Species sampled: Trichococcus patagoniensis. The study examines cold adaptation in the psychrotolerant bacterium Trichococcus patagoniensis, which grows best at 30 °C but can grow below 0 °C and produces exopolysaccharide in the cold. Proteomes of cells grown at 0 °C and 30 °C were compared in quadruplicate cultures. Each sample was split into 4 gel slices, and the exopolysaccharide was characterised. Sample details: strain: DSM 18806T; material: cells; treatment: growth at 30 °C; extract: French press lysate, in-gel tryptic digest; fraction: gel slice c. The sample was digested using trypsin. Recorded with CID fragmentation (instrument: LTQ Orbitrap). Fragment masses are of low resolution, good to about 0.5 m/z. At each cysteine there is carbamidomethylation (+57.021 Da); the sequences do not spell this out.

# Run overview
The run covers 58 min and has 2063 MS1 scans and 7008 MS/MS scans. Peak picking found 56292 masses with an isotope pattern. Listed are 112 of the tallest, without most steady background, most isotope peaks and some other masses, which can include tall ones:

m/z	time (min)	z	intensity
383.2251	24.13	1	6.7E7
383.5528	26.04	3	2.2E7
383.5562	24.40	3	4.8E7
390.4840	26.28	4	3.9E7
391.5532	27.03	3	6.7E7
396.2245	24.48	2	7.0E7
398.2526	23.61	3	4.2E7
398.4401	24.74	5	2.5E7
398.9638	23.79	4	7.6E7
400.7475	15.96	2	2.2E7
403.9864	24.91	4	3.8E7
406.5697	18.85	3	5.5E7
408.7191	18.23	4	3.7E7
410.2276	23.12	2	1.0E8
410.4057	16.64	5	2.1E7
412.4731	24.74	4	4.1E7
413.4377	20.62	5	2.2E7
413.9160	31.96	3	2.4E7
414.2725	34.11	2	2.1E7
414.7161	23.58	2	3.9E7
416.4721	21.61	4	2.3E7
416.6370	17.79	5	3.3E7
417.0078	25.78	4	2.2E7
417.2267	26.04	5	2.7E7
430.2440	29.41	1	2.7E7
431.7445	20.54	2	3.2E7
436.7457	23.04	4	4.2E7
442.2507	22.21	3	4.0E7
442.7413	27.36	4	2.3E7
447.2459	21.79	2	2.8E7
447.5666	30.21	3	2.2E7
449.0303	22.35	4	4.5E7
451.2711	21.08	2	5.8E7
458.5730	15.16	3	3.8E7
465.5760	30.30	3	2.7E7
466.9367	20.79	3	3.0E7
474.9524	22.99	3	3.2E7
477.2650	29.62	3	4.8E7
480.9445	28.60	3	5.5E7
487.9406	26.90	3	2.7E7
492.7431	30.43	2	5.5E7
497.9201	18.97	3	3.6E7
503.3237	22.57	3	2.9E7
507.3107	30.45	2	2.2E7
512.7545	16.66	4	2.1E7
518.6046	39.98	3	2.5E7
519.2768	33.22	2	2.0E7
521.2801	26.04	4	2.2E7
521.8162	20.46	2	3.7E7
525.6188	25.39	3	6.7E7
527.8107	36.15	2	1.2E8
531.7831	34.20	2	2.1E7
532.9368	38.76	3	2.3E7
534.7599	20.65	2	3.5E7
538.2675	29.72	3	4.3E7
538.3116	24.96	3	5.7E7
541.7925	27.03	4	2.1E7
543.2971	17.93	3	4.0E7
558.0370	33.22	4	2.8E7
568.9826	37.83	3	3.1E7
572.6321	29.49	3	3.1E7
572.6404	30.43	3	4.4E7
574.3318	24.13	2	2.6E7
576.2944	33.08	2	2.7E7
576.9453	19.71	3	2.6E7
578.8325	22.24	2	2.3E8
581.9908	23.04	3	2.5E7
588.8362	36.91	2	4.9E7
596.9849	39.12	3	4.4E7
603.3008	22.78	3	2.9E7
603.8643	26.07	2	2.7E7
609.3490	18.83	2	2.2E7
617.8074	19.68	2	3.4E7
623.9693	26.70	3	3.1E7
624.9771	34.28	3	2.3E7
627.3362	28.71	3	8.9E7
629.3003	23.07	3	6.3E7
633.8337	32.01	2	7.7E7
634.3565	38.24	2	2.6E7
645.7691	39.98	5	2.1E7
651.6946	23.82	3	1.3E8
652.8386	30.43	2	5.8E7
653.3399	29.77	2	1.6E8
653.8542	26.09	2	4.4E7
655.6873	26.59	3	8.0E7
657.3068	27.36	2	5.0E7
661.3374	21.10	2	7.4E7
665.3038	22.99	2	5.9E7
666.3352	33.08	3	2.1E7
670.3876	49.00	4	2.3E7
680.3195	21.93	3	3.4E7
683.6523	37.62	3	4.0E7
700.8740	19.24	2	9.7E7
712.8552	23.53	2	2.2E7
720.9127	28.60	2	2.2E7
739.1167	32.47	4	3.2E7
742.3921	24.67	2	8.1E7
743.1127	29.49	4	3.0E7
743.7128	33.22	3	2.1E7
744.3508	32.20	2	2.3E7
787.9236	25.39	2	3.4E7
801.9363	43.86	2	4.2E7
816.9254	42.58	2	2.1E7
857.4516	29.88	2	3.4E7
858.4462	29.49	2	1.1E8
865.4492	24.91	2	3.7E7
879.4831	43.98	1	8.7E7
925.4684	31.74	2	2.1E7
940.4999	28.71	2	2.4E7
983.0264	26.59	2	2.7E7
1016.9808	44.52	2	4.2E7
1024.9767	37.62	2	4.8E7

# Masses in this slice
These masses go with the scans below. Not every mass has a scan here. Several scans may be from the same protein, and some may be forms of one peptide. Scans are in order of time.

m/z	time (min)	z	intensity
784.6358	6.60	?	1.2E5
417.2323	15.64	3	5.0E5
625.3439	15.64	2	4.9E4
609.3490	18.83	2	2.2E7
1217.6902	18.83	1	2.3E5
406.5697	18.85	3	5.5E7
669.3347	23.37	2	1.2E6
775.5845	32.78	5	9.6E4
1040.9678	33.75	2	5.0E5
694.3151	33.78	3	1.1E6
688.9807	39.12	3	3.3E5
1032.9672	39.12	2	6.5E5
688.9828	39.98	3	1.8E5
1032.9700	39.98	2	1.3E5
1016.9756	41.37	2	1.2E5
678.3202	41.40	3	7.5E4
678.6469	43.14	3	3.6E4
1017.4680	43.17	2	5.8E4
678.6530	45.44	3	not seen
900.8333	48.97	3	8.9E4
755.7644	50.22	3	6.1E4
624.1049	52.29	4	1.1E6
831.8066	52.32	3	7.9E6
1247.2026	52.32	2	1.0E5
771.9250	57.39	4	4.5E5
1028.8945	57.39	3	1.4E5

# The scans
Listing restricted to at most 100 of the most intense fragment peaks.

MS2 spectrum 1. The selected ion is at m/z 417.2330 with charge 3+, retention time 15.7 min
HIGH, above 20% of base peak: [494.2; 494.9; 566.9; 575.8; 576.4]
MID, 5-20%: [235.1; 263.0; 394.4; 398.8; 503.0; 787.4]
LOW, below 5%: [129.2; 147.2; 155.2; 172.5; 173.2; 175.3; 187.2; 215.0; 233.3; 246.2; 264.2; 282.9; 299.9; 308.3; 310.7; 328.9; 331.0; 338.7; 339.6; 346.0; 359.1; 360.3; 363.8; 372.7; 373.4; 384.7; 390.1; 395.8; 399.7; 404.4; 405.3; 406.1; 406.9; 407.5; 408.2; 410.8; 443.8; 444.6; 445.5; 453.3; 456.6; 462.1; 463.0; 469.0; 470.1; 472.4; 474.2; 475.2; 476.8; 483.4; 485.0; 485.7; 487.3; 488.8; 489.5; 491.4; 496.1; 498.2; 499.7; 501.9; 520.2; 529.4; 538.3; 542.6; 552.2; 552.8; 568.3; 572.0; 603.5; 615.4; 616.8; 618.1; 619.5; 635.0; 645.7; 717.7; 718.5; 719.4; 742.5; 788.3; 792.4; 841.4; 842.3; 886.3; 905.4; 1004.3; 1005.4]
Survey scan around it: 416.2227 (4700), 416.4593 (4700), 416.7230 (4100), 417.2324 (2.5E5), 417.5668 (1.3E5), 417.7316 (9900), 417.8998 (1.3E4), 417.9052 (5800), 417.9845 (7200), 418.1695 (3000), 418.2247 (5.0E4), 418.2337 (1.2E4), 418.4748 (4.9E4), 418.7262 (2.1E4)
Explained peaks: {"359.1": "y3 +LVK", "487.3": "y4 +Q", "308.3": "y5^2+ +K", "787.4": "y7 +GD", "394.4": "y7^2+", "443.8": "y8^2+ +V", "494.2": "y9^2+ +T", "575.8": "y10^2+ +M(+31.99)", "263.0": "b2 +VM(+31.99)", "463.0": "b4 +TV", "635.0": "b6 +GD", "1004.3": "b9 +KQL", "552.2": "b10^2+ +V", "566.9": "y10-18^2+", "788.3": "y7 isotope", "1005.4": "b9 isotope"}
Peptide candidates:
* VM(+31.99)TVGDKQLVK 90%
From: Glyceraldehyde-3-phosphate dehydrogenase (C8U37_105161, A0A2T5IN64)

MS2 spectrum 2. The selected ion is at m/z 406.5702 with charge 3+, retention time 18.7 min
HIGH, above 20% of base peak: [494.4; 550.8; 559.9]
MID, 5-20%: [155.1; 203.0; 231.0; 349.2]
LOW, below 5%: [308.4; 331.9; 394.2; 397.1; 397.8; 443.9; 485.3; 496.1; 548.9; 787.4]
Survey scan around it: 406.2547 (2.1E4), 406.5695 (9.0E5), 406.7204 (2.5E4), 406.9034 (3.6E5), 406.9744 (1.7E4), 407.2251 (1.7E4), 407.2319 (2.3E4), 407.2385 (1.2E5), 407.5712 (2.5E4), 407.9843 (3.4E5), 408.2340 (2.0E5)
Compared with scan 1, the neutral mass is about 31.99 Da lighter. Recurring here: that scan's y7, y7^2+, y8^2+ and y9^2+. Moved by the same mass, divided by the ion's charge: scan 1's b2 to 231.0, y10^2+ to 559.9.
Explained peaks: {"787.4": "y7", "394.2": "y7^2+", "443.9": "y8^2+ +V", "494.4": "y9^2+ +T", "559.9": "y10^2+ +M", "231.0": "b2 +VM", "550.8": "y10-18^2+", "203.0": "a2"}
Peptide candidates:
* VMTVGDKQLVK 99%
From: Glyceraldehyde-3-phosphate dehydrogenase (C8U37_105161, A0A2T5IN64)

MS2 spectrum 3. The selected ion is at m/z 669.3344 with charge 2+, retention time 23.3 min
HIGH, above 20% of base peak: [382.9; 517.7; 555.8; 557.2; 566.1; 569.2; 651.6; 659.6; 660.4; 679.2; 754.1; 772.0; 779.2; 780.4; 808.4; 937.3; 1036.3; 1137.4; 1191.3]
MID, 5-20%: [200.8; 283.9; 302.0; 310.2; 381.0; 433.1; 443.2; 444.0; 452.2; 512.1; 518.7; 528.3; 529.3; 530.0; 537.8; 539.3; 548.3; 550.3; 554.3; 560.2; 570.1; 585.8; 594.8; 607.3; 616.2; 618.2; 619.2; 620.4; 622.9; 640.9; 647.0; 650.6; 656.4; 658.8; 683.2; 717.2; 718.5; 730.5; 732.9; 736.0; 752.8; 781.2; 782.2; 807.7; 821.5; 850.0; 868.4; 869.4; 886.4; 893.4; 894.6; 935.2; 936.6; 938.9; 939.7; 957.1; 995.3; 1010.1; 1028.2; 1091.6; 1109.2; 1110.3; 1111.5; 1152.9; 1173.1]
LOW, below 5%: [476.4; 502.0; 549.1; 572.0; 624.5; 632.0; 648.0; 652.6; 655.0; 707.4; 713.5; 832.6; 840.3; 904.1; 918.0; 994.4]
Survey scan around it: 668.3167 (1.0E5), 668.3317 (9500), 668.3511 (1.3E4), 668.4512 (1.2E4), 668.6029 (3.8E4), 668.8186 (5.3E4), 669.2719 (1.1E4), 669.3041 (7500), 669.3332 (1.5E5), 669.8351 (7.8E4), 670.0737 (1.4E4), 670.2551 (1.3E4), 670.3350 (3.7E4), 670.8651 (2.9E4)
Explained peaks: {"310.2": "y2 +M(+31.99)K", "381.0": "y3 +A", "452.2": "y4 +A", "566.1": "y5 +N", "679.2": "y6 +I", "808.4": "y7 +E", "937.3": "y8 +E", "1036.3": "y9 +V", "1137.4": "y10 +T", "569.2": "y10^2+", "302.0": "b3 +TVT", "530.0": "b5 +VE", "886.4": "b8 +EIN", "1191.3": "b11 +AAM(+31.99)", "283.9": "b3-18", "382.9": "b4-18", "512.1": "b5-18", "868.4": "b8-18"}
Peptide candidates:
* TVTVEEINAAM(+31.99)K 90%
From: Glyceraldehyde-3-phosphate dehydrogenase (C8U37_105161, A0A2T5IN64)

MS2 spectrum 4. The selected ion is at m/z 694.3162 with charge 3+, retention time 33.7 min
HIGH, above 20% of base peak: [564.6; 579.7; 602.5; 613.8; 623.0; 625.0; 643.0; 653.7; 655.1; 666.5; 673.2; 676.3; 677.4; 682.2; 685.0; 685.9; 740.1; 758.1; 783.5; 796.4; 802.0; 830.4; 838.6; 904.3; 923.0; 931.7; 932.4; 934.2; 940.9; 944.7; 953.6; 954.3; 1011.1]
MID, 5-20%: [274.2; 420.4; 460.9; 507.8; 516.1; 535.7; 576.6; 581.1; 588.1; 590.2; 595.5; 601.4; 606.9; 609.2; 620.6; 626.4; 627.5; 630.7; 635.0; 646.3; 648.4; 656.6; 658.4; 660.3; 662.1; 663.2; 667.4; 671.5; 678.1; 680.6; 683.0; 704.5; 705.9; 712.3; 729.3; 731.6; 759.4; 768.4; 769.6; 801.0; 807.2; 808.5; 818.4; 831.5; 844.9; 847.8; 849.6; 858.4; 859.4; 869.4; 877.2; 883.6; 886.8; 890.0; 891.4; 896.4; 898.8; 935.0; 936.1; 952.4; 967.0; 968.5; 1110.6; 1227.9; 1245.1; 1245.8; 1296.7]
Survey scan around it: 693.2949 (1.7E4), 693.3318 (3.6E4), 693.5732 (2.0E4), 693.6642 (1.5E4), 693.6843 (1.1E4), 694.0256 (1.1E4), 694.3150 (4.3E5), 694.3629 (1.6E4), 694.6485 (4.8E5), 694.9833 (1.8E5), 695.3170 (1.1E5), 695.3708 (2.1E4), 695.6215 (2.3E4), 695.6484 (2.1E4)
Explained peaks: {"673.2": "y6", "535.7": "y9^2+ +M(+15.99)SY", "796.4": "y13^2+", "940.9": "y15^2+ +AW(+31.99)", "1011.1": "b8", "579.7": "b9^2+ +M(+15.99)", "623.0": "b10^2+ +S", "740.1": "b12^2+ +YA", "847.8": "b14^2+ +SQ", "904.3": "b15^2+ +L", "953.6": "b16^2+ +V"}
Peptide candidates:
* TVAW(+31.99)YDNEM(+15.99)SYASQLVR 85%
From: Glyceraldehyde-3-phosphate dehydrogenase (C8U37_105161, A0A2T5IN64)

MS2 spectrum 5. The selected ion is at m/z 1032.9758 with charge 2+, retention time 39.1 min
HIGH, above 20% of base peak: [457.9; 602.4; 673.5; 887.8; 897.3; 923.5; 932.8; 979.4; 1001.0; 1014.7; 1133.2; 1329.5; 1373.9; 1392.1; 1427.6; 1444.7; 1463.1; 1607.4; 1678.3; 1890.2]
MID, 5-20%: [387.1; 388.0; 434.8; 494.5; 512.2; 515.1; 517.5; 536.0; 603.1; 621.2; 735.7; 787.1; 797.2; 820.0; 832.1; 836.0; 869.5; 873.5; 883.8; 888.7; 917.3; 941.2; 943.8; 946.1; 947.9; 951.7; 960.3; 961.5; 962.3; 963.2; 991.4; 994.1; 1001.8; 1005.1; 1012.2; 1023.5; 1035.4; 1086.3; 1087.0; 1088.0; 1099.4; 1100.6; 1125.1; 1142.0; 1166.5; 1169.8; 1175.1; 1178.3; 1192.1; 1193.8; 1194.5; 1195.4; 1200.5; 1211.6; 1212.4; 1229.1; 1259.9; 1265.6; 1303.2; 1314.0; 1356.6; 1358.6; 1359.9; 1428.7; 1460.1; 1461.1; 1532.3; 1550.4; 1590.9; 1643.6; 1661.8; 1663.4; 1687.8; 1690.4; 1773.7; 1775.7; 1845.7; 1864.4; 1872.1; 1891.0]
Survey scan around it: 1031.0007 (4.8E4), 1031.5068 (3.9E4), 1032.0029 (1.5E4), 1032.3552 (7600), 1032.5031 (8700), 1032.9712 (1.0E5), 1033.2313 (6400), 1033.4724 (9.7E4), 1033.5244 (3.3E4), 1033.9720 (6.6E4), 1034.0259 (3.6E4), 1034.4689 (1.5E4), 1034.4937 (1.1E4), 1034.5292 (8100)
Explained peaks: {"387.1": "y3 +LVR", "515.1": "y4 +Q", "602.4": "y5 +S", "673.5": "y6 +A", "836.0": "y7 +Y", "923.5": "y8 +S", "1086.3": "y9 +M(+31.99)", "1329.5": "y11 +NE", "1444.7": "y12 +D", "1607.4": "y13 +Y", "897.3": "y14^2+ +W", "1864.4": "y15 +A", "932.8": "y15^2+", "457.9": "b4", "621.2": "b5 +Y", "979.4": "b8 +DNE", "1463.1": "b12", "1550.4": "b13 +S", "1678.3": "b14 +Q", "1775.7": "y14-18", "832.1": "b7-18", "1212.4": "b10-17", "1532.3": "b13-18", "1773.7": "b15-18"}
Peptide candidates:
* TVAWYDNEM(+31.99)SYASQLVR 90%
From: Glyceraldehyde-3-phosphate dehydrogenase (C8U37_105161, A0A2T5IN64)

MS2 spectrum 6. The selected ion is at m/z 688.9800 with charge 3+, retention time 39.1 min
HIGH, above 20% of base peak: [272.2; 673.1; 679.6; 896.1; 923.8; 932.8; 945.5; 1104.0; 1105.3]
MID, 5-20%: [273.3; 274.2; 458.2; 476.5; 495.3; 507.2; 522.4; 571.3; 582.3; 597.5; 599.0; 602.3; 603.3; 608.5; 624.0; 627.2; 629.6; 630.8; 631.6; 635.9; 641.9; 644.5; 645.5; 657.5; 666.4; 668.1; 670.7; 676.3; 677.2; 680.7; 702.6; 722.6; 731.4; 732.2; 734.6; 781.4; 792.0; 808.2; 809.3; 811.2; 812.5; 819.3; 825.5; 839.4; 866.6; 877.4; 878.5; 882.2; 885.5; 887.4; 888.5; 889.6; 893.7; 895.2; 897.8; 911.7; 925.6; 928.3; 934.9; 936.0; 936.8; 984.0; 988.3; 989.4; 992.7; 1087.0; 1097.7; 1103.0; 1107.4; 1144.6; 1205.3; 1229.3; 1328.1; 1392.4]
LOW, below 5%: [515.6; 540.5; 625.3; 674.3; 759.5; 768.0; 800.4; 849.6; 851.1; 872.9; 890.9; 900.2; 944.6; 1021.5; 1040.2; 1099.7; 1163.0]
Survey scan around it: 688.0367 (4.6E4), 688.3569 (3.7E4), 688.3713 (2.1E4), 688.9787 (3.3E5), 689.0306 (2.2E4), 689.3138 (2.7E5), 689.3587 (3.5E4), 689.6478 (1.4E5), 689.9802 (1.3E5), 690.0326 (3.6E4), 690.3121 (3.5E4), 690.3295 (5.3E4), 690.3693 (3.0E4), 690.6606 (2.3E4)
Explained peaks: no assignments
Peptide candidates: unassigned

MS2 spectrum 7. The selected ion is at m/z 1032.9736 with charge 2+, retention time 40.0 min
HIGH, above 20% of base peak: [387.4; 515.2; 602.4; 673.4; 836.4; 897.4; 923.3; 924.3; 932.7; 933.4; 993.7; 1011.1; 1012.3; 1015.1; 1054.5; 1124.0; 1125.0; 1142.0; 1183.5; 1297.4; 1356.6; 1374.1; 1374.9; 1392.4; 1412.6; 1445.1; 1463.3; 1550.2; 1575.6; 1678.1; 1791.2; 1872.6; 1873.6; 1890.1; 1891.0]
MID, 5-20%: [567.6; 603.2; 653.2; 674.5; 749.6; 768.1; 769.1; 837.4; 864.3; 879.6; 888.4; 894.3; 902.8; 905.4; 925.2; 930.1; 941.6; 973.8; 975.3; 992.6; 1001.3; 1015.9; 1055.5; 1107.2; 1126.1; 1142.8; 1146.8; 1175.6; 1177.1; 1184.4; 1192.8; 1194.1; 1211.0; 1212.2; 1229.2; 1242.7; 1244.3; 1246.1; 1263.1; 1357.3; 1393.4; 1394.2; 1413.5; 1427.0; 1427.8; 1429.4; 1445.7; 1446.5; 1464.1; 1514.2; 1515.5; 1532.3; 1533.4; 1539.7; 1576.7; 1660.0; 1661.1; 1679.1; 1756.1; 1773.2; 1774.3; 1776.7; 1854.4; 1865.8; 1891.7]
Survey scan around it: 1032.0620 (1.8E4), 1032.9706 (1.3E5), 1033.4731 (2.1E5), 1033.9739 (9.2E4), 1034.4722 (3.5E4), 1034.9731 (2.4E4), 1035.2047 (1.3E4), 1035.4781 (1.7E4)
The same precursor as scan 5. A modification may sit on another residue here, which would move the fragments between the two sites. The peaks in common include scan 5's y3, y4, y5, y6, y7, y8, y14^2+ and y15^2+.
Explained peaks: {"387.4": "y3 +LVR", "515.2": "y4 +Q", "602.4": "y5 +S", "673.4": "y6 +A", "836.4": "y7 +Y", "923.3": "y8 +S", "1054.5": "y9 +M", "1183.5": "y10 +E", "1297.4": "y11 +N", "1412.6": "y12 +D", "1575.6": "y13 +Y", "897.4": "y14^2+ +W(+31.99)", "932.7": "y15^2+ +A", "653.2": "b5", "768.1": "b6 +D", "1011.1": "b8 +NE", "1229.2": "b10 +MS", "1392.4": "b11 +Y", "1463.3": "b12 +A", "905.4": "y8-18", "1776.7": "y14-17", "888.4": "y14-18^2+", "864.3": "b7-18", "1212.2": "b10-17", "1446.5": "b12-17", "1533.4": "b13-17", "1872.6": "b16-18", "603.2": "y5 isotope", "674.5": "y6 isotope", "837.4": "y7 isotope", "924.3": "y8 isotope", "1012.3": "b8 isotope", "1055.5": "y9 isotope", "1184.4": "y10 isotope", "1393.4": "b11 isotope", "1413.5": "y12 isotope", "1464.1": "b12 isotope", "1576.7": "y13 isotope", "1873.6": "b16-18 isotope"}
Peptide candidates:
* TVAW(+31.99)YDNEMSYASQLVR 90%
From: Glyceraldehyde-3-phosphate dehydrogenase (C8U37_105161, A0A2T5IN64)

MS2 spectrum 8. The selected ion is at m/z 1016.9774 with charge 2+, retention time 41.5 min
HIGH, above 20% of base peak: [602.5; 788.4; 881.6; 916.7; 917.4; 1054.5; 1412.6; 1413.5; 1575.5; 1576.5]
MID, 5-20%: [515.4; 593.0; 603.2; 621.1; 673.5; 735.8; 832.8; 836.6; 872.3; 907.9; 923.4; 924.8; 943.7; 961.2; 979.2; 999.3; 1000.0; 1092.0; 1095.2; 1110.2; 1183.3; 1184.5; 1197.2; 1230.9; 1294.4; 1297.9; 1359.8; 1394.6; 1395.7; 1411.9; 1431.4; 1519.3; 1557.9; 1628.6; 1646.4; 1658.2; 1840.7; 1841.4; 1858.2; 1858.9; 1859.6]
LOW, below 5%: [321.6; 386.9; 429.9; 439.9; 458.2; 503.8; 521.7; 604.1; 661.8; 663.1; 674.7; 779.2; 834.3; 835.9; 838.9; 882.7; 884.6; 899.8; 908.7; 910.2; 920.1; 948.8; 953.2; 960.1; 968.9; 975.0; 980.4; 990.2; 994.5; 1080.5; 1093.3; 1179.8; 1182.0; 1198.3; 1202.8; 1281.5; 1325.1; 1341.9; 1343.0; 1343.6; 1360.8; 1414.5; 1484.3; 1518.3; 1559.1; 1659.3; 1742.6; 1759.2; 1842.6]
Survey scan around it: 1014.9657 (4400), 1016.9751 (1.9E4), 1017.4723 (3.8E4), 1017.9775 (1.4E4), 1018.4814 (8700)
Relative to scan 7, this peptide measures about 31.99 Da lighter. Recurring here: scan 7's y5, y6, y7, y8, y9, y10, y12 and y13. Moved by the same mass, divided by the ion's charge: that scan's b5 to 621.1, b8 to 979.2, b12 to 1431.4, y14^2+ to 881.6, y15^2+ to 916.7.
Explained peaks: {"515.4": "y4", "602.5": "y5 +S", "673.5": "y6 +A", "836.6": "y7 +Y", "923.4": "y8 +S", "1054.5": "y9 +M", "1183.3": "y10 +E", "1412.6": "y12 +DN", "1575.5": "y13 +Y", "788.4": "y13^2+", "881.6": "y14^2+ +W", "916.7": "y15^2+ +A", "458.2": "b4", "621.1": "b5 +Y", "979.2": "b8 +DNE", "1110.2": "b9 +M", "1431.4": "b12 +SYA", "1646.4": "b14 +SQ", "1858.9": "b16 +LV", "1394.6": "y12-18", "872.3": "y14-18^2+", "961.2": "b8-18", "1093.3": "b9-17", "1628.6": "b14-18", "1742.6": "b15-17", "1840.7": "b16-18", "674.7": "y6 isotope", "980.4": "b8 isotope", "1413.5": "y12 isotope", "1576.5": "y13 isotope"}
Peptide candidates:
* TVAWYDNEMSYASQLVR 99%
From: Glyceraldehyde-3-phosphate dehydrogenase (C8U37_105161, A0A2T5IN64)

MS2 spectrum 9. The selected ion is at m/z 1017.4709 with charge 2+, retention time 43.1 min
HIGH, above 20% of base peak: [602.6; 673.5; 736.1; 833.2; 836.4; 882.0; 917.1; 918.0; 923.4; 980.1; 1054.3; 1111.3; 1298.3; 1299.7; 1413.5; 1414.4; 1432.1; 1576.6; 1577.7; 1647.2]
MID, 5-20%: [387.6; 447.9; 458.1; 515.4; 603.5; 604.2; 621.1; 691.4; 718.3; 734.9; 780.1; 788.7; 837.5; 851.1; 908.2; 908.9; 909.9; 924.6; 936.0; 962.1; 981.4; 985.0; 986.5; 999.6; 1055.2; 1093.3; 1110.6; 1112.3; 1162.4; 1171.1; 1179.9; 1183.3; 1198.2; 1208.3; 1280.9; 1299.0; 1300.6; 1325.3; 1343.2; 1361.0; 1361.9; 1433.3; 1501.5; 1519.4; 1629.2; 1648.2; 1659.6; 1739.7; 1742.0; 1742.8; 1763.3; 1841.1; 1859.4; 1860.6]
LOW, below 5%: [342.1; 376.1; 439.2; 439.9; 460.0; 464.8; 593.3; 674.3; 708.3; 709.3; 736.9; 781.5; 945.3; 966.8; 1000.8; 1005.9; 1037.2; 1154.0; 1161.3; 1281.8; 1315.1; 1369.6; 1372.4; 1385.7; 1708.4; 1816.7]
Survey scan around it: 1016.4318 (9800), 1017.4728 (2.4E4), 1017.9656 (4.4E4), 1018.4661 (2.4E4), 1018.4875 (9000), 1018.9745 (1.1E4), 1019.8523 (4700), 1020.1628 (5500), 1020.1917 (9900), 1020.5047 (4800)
Relative to scan 8, this peptide measures about 0.99 Da heavier. The peaks in common include that scan's y6, y7, y8, y9, y10, y13^2+, y14^2+ and y15^2+.
Explained peaks: {"515.4": "y4", "673.5": "y6 +AS", "836.4": "y7 +Y", "923.4": "y8 +S", "1054.3": "y9 +M", "1183.3": "y10 +E", "1298.3": "y11 +N(+0.98)", "1413.5": "y12 +D", "1576.6": "y13 +Y", "788.7": "y13^2+", "882.0": "y14^2+ +W", "917.1": "y15^2+ +A", "966.8": "y16^2+ +V", "458.1": "b4", "621.1": "b5 +Y", "736.1": "b6 +D", "851.1": "b7 +N(+0.98)", "980.1": "b8 +E", "1111.3": "b9 +M", "1198.2": "b10 +S", "1519.4": "b13 +YAS", "1037.2": "y9-17", "1816.7": "y15-17", "439.9": "b4-18", "718.3": "b6-18", "833.2": "b7-18", "962.1": "b8-18", "1093.3": "b9-18", "1343.2": "b11-18", "1501.5": "b13-18", "708.3": "a6", "674.3": "y6 isotope", "837.5": "y7 isotope", "924.6": "y8 isotope", "1055.2": "y9 isotope", "1112.3": "b9 isotope", "1414.4": "y12 isotope", "1577.7": "y13 isotope"}
Peptide candidates:
* TVAWYDN(+0.98)EMSYASQLVR 99%
From: Glyceraldehyde-3-phosphate dehydrogenase (C8U37_105161, A0A2T5IN64)

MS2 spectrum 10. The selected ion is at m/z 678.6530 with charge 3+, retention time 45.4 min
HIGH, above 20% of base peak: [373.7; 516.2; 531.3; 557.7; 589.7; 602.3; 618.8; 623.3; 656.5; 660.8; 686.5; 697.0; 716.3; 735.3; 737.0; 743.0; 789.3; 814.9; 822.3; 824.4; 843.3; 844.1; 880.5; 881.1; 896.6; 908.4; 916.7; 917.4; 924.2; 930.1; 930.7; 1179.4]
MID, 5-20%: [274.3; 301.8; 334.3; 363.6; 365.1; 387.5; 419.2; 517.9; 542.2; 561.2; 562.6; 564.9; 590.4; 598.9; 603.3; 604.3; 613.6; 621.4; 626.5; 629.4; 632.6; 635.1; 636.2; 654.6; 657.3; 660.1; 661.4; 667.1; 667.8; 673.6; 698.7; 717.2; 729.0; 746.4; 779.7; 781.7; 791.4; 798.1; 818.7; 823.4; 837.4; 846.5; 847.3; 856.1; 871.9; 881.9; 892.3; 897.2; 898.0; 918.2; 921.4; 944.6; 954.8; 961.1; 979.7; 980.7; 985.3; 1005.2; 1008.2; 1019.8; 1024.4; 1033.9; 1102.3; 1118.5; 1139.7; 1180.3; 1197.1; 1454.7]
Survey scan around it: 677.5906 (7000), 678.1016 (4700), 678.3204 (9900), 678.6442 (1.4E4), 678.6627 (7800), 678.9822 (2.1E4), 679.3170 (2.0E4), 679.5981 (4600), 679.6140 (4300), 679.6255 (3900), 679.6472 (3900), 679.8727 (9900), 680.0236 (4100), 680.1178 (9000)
Relative to scan 5, the neutral mass is about 31.00 Da lighter. Shared peaks include scan 5's b5 and y3. Moved by the same mass, divided by the ion's charge: scan 5's y15^2+ to 917.4.
Explained peaks: {"274.3": "y2 +VR", "387.5": "y3 +L", "516.2": "y4 +Q(+0.98)", "837.4": "y7 +YAS", "917.4": "y15^2+", "621.4": "b5", "716.3": "b12^2+", "824.4": "b14^2+ +SQ(+0.98)", "881.1": "b15^2+ +L", "930.7": "b16^2+ +V"}
Peptide candidates:
* TVAWYDNEMSYASQ(+0.98)LVR 95%
From: Glyceraldehyde-3-phosphate dehydrogenase (C8U37_105161, A0A2T5IN64)

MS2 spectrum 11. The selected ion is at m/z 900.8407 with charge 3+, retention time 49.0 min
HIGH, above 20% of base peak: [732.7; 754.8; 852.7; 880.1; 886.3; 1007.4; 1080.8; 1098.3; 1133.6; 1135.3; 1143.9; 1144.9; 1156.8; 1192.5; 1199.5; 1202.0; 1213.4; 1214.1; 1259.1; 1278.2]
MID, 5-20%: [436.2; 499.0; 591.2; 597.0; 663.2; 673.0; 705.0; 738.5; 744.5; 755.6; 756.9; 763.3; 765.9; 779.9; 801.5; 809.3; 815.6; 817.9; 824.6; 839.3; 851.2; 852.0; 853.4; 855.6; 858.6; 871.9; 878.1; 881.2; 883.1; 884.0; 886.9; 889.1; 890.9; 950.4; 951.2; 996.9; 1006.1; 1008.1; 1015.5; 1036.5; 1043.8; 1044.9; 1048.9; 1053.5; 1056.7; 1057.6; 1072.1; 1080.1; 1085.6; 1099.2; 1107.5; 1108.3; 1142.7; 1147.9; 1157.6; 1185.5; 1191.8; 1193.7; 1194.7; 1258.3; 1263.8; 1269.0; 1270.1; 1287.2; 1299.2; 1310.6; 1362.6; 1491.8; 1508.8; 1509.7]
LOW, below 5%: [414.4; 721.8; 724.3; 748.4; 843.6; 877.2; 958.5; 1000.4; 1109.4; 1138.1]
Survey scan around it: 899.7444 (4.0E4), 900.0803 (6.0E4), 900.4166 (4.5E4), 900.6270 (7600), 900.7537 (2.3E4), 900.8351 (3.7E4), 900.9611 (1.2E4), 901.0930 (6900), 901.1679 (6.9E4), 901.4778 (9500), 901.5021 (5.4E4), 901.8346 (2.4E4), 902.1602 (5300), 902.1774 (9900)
Explained peaks: {"801.5": "y7", "1053.5": "y9 +TE(+21.98)", "1310.6": "y12 +GSL", "1508.8": "y14 +PT", "754.8": "y14^2+", "853.4": "y16^2+ +PV", "1044.9": "y19^2+ +QRV", "1080.1": "y20^2+ +A", "1143.9": "y22^2+ +GA", "763.3": "y22^3+", "1202.0": "y23^2+ +D", "1258.3": "y24^2+ +L", "839.3": "y24^3+", "414.4": "b4", "597.0": "b12^2+", "824.6": "b17^2+", "950.4": "b19^2+ +TE(+21.98)", "1007.4": "b20^2+ +L", "1056.7": "b21^2+ +V", "1156.8": "b23^2+ +TV", "1213.4": "b24^2+ +L", "809.3": "b24^3+", "1278.2": "b25^2+ +E", "1135.3": "y22-18^2+", "1098.3": "b22-18^2+", "1192.5": "b12 or y23-18^2+", "1509.7": "y14 isotope"}
Peptide candidates:
* GKLDGAAQRVPVPTGSLTELVTVLEK with a sodium ion in place of a proton (+21.982 Da) (unlocalised) 90%
From: Glyceraldehyde-3-phosphate dehydrogenase (C8U37_105161, A0A2T5IN64)

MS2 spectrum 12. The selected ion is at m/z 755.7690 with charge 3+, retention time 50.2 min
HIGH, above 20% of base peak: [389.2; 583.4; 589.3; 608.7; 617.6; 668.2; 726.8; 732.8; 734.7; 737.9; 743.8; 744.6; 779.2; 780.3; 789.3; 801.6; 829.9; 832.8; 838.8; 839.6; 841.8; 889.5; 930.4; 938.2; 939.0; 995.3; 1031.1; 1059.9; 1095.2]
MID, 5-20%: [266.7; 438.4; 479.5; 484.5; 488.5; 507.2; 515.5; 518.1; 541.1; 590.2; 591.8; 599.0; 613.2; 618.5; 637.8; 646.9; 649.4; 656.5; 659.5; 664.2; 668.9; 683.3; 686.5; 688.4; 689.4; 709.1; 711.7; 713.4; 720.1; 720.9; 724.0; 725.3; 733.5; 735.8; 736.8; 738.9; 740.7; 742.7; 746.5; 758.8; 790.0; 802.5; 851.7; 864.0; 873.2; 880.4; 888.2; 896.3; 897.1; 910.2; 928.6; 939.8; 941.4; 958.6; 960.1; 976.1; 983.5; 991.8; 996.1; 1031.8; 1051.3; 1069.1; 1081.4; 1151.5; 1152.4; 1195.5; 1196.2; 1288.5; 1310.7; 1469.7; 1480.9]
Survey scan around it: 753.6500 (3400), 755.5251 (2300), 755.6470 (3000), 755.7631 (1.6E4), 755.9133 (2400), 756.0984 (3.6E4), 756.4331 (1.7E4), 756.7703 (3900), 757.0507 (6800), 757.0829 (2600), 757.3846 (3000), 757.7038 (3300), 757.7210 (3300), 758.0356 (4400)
Against scan 11, this peptide measures about 435.22 Da lighter. Shared peaks include scan 11's y7. Moved by the same mass, divided by the ion's charge: scan 11's b19^2+ to 732.8 (b15^2+ here), b20^2+ to 789.3 (b16^2+ here), b21^2+ to 838.8 (b17^2+ here), b23^2+ to 939.0 (b19^2+ here), b24^2+ to 995.3 (b20^2+ here).
Explained peaks: {"389.2": "y3 +LEK", "589.3": "y5 +TV", "688.4": "y6 +V", "801.6": "y7 +L", "930.4": "y8 +E", "1031.8": "y9 +T", "1288.5": "y12 +GSL", "743.8": "y14^2+ +PT", "841.8": "y16^2+ +PV", "646.9": "y18^3+ +RV", "1069.1": "y20^2+ +AQ", "736.8": "y21^3+ +A", "583.4": "b6", "779.2": "b8 +PV", "617.6": "b13^2+", "668.2": "b14^2+ +T", "732.8": "b15^2+ +E", "789.3": "b16^2+ +L", "838.8": "b17^2+ +V", "889.5": "b18^2+ +T", "939.0": "b19^2+ +V", "995.3": "b20^2+ +L", "1059.9": "b21^2+ +E", "686.5": "y13-18^2+", "1469.7": "y14-17", "608.7": "b13-18^2+", "659.5": "b14-18^2+", "724.0": "b15-18^2+", "829.9": "b17-18^2+", "590.2": "y5 isotope", "780.3": "b8 isotope", "802.5": "y7 isotope"}
Peptide candidates:
* GAAQRVPVPTGSLTELVTVLEK 99%
From: Glyceraldehyde-3-phosphate dehydrogenase (C8U37_105161, A0A2T5IN64)

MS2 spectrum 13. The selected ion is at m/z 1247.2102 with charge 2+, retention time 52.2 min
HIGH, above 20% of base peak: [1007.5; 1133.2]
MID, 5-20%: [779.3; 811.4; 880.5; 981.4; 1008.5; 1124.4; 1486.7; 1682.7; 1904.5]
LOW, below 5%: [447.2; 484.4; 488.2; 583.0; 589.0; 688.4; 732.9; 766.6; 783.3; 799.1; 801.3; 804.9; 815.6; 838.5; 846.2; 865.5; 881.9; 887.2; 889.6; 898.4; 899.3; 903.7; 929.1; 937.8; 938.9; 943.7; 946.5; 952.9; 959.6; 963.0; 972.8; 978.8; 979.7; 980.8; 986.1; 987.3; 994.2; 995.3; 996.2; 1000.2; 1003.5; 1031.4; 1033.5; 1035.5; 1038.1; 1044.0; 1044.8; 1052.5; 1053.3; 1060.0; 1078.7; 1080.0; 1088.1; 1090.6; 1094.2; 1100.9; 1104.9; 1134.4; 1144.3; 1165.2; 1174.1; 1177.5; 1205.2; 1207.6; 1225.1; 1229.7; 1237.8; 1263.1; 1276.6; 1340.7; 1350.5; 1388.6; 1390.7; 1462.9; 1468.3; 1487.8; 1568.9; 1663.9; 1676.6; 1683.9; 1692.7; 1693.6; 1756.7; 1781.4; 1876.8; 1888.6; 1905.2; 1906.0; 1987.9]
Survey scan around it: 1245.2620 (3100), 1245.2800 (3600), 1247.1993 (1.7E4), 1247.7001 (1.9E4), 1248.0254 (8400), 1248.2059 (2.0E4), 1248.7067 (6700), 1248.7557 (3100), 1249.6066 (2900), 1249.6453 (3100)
Against scan 12, the neutral mass is about 228.12 Da heavier. Shared peaks include that scan's y5, y6 and y7. Moved by the same mass: that scan's b6 to 811.4 (b8 here), b8 to 1007.5 (b10 here).
Explained peaks: {"589.0": "y5", "688.4": "y6 +V", "801.3": "y7 +L", "1486.7": "y14", "1682.7": "y16 +PV", "1133.2": "y22^2+", "811.4": "b8", "1007.5": "b10 +PV", "1692.7": "b17", "1987.9": "b20-18", "880.5": "a9", "1177.5": "a12", "1876.8": "a19", "1124.4": "y22-18^2+ or y22-17^2+", "1008.5": "b10 isotope", "1487.8": "y14 isotope", "1683.9": "y16 isotope", "1693.6": "b17 isotope"}
Peptide candidates:
* LDGAAQRVPVPTGSLTELVTVLEK 99%
From: Glyceraldehyde-3-phosphate dehydrogenase (C8U37_105161, A0A2T5IN64)

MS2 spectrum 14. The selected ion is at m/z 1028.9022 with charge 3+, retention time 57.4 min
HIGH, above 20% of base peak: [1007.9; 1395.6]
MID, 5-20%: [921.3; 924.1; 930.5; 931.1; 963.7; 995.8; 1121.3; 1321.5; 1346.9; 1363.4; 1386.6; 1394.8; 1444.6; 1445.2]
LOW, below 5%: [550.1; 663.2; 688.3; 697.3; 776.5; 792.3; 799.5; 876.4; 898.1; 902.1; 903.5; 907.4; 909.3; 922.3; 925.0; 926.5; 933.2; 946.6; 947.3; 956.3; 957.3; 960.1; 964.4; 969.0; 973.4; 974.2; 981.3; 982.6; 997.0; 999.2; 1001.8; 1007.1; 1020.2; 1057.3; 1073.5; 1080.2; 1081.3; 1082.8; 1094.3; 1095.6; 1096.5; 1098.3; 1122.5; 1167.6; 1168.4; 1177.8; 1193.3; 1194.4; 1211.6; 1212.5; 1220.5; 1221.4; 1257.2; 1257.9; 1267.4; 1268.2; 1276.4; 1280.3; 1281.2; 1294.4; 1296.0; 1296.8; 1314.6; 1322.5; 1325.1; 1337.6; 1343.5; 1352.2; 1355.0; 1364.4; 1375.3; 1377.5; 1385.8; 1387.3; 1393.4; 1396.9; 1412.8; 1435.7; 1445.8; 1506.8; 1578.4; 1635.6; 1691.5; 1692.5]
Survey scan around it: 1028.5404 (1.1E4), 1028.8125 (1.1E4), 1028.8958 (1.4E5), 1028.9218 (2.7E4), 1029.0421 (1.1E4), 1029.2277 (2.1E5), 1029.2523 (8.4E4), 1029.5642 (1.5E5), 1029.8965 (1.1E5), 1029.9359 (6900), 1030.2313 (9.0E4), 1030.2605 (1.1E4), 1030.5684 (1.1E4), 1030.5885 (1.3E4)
Explained peaks: {"550.1": "y5", "921.3": "y8 +EEI", "1121.3": "y10 +TV", "1220.5": "y11 +V", "1321.5": "y12 +T", "1167.6": "y21^2+", "1296.0": "y24^2+ +GSL", "1395.6": "y26^2+ +PT", "930.5": "y26^3+", "1444.6": "y27^2+ +V", "963.7": "y27^3+", "981.3": "b10", "1094.3": "b11 +L", "982.6": "b19^2+", "1211.6": "b23^2+", "688.3": "b14-18^2+", "922.3": "y8 isotope", "1122.5": "y10 isotope", "1322.5": "y12 isotope"}
Peptide candidates:
* VPVPTGSLTELVTVLEKTVTVEEINAAM(+15.99)K 99%
From: Glyceraldehyde-3-phosphate dehydrogenase (C8U37_105161, A0A2T5IN64)

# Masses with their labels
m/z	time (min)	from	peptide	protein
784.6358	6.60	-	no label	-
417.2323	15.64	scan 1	VM(+31.99)TVGDKQLVK	Glyceraldehyde-3-phosphate dehydrogenase (A0A2T5IN64)
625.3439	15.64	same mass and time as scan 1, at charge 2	VM(+31.99)TVGDKQLVK	Glyceraldehyde-3-phosphate dehydrogenase (A0A2T5IN64)
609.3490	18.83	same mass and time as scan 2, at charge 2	VMTVGDKQLVK	Glyceraldehyde-3-phosphate dehydrogenase (A0A2T5IN64)
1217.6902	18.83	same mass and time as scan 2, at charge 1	VMTVGDKQLVK	Glyceraldehyde-3-phosphate dehydrogenase (A0A2T5IN64)
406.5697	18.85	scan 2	VMTVGDKQLVK	Glyceraldehyde-3-phosphate dehydrogenase (A0A2T5IN64)
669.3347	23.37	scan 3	TVTVEEINAAM(+31.99)K	Glyceraldehyde-3-phosphate dehydrogenase (A0A2T5IN64)
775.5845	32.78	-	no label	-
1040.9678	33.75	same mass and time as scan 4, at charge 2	TVAW(+31.99)YDNEM(+15.99)SYASQLVR	Glyceraldehyde-3-phosphate dehydrogenase (A0A2T5IN64)
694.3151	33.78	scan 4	TVAW(+31.99)YDNEM(+15.99)SYASQLVR	Glyceraldehyde-3-phosphate dehydrogenase (A0A2T5IN64)
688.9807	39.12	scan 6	no label	-
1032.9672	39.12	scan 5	TVAWYDNEM(+31.99)SYASQLVR	Glyceraldehyde-3-phosphate dehydrogenase (A0A2T5IN64)
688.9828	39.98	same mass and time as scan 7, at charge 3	TVAW(+31.99)YDNEMSYASQLVR	Glyceraldehyde-3-phosphate dehydrogenase (A0A2T5IN64)
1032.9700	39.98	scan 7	TVAW(+31.99)YDNEMSYASQLVR	Glyceraldehyde-3-phosphate dehydrogenase (A0A2T5IN64)
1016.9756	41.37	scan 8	TVAWYDNEMSYASQLVR	Glyceraldehyde-3-phosphate dehydrogenase (A0A2T5IN64)
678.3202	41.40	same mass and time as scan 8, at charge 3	TVAWYDNEMSYASQLVR	Glyceraldehyde-3-phosphate dehydrogenase (A0A2T5IN64)
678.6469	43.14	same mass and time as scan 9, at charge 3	TVAWYDN(+0.98)EMSYASQLVR	Glyceraldehyde-3-phosphate dehydrogenase (A0A2T5IN64)
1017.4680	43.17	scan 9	TVAWYDN(+0.98)EMSYASQLVR	Glyceraldehyde-3-phosphate dehydrogenase (A0A2T5IN64)
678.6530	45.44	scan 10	TVAWYDNEMSYASQ(+0.98)LVR	Glyceraldehyde-3-phosphate dehydrogenase (A0A2T5IN64)
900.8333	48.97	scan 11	GKLDGAAQRVPVPTGSLTELVTVLEK plus a sodium ion in place of a proton (+21.982 Da), site not determined	Glyceraldehyde-3-phosphate dehydrogenase (A0A2T5IN64)
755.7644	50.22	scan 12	GAAQRVPVPTGSLTELVTVLEK	Glyceraldehyde-3-phosphate dehydrogenase (A0A2T5IN64)
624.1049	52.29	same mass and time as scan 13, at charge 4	LDGAAQRVPVPTGSLTELVTVLEK	Glyceraldehyde-3-phosphate dehydrogenase (A0A2T5IN64)
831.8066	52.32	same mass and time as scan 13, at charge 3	LDGAAQRVPVPTGSLTELVTVLEK	Glyceraldehyde-3-phosphate dehydrogenase (A0A2T5IN64)
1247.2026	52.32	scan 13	LDGAAQRVPVPTGSLTELVTVLEK	Glyceraldehyde-3-phosphate dehydrogenase (A0A2T5IN64)
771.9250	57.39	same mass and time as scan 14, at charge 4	VPVPTGSLTELVTVLEKTVTVEEINAAM(+15.99)K	Glyceraldehyde-3-phosphate dehydrogenase (A0A2T5IN64)
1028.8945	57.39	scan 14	VPVPTGSLTELVTVLEKTVTVEEINAAM(+15.99)K	Glyceraldehyde-3-phosphate dehydrogenase (A0A2T5IN64)

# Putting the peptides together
- Scans 1, 2, 3, 4, 5, 7, 8, 9, 10, 11, 12, 13 and 14: 7 peptides of Glyceraldehyde-3-phosphate dehydrogenase (C8U37_105161, A0A2T5IN64). These scans cover residues 226-263 and 298-325 of its 333 residues.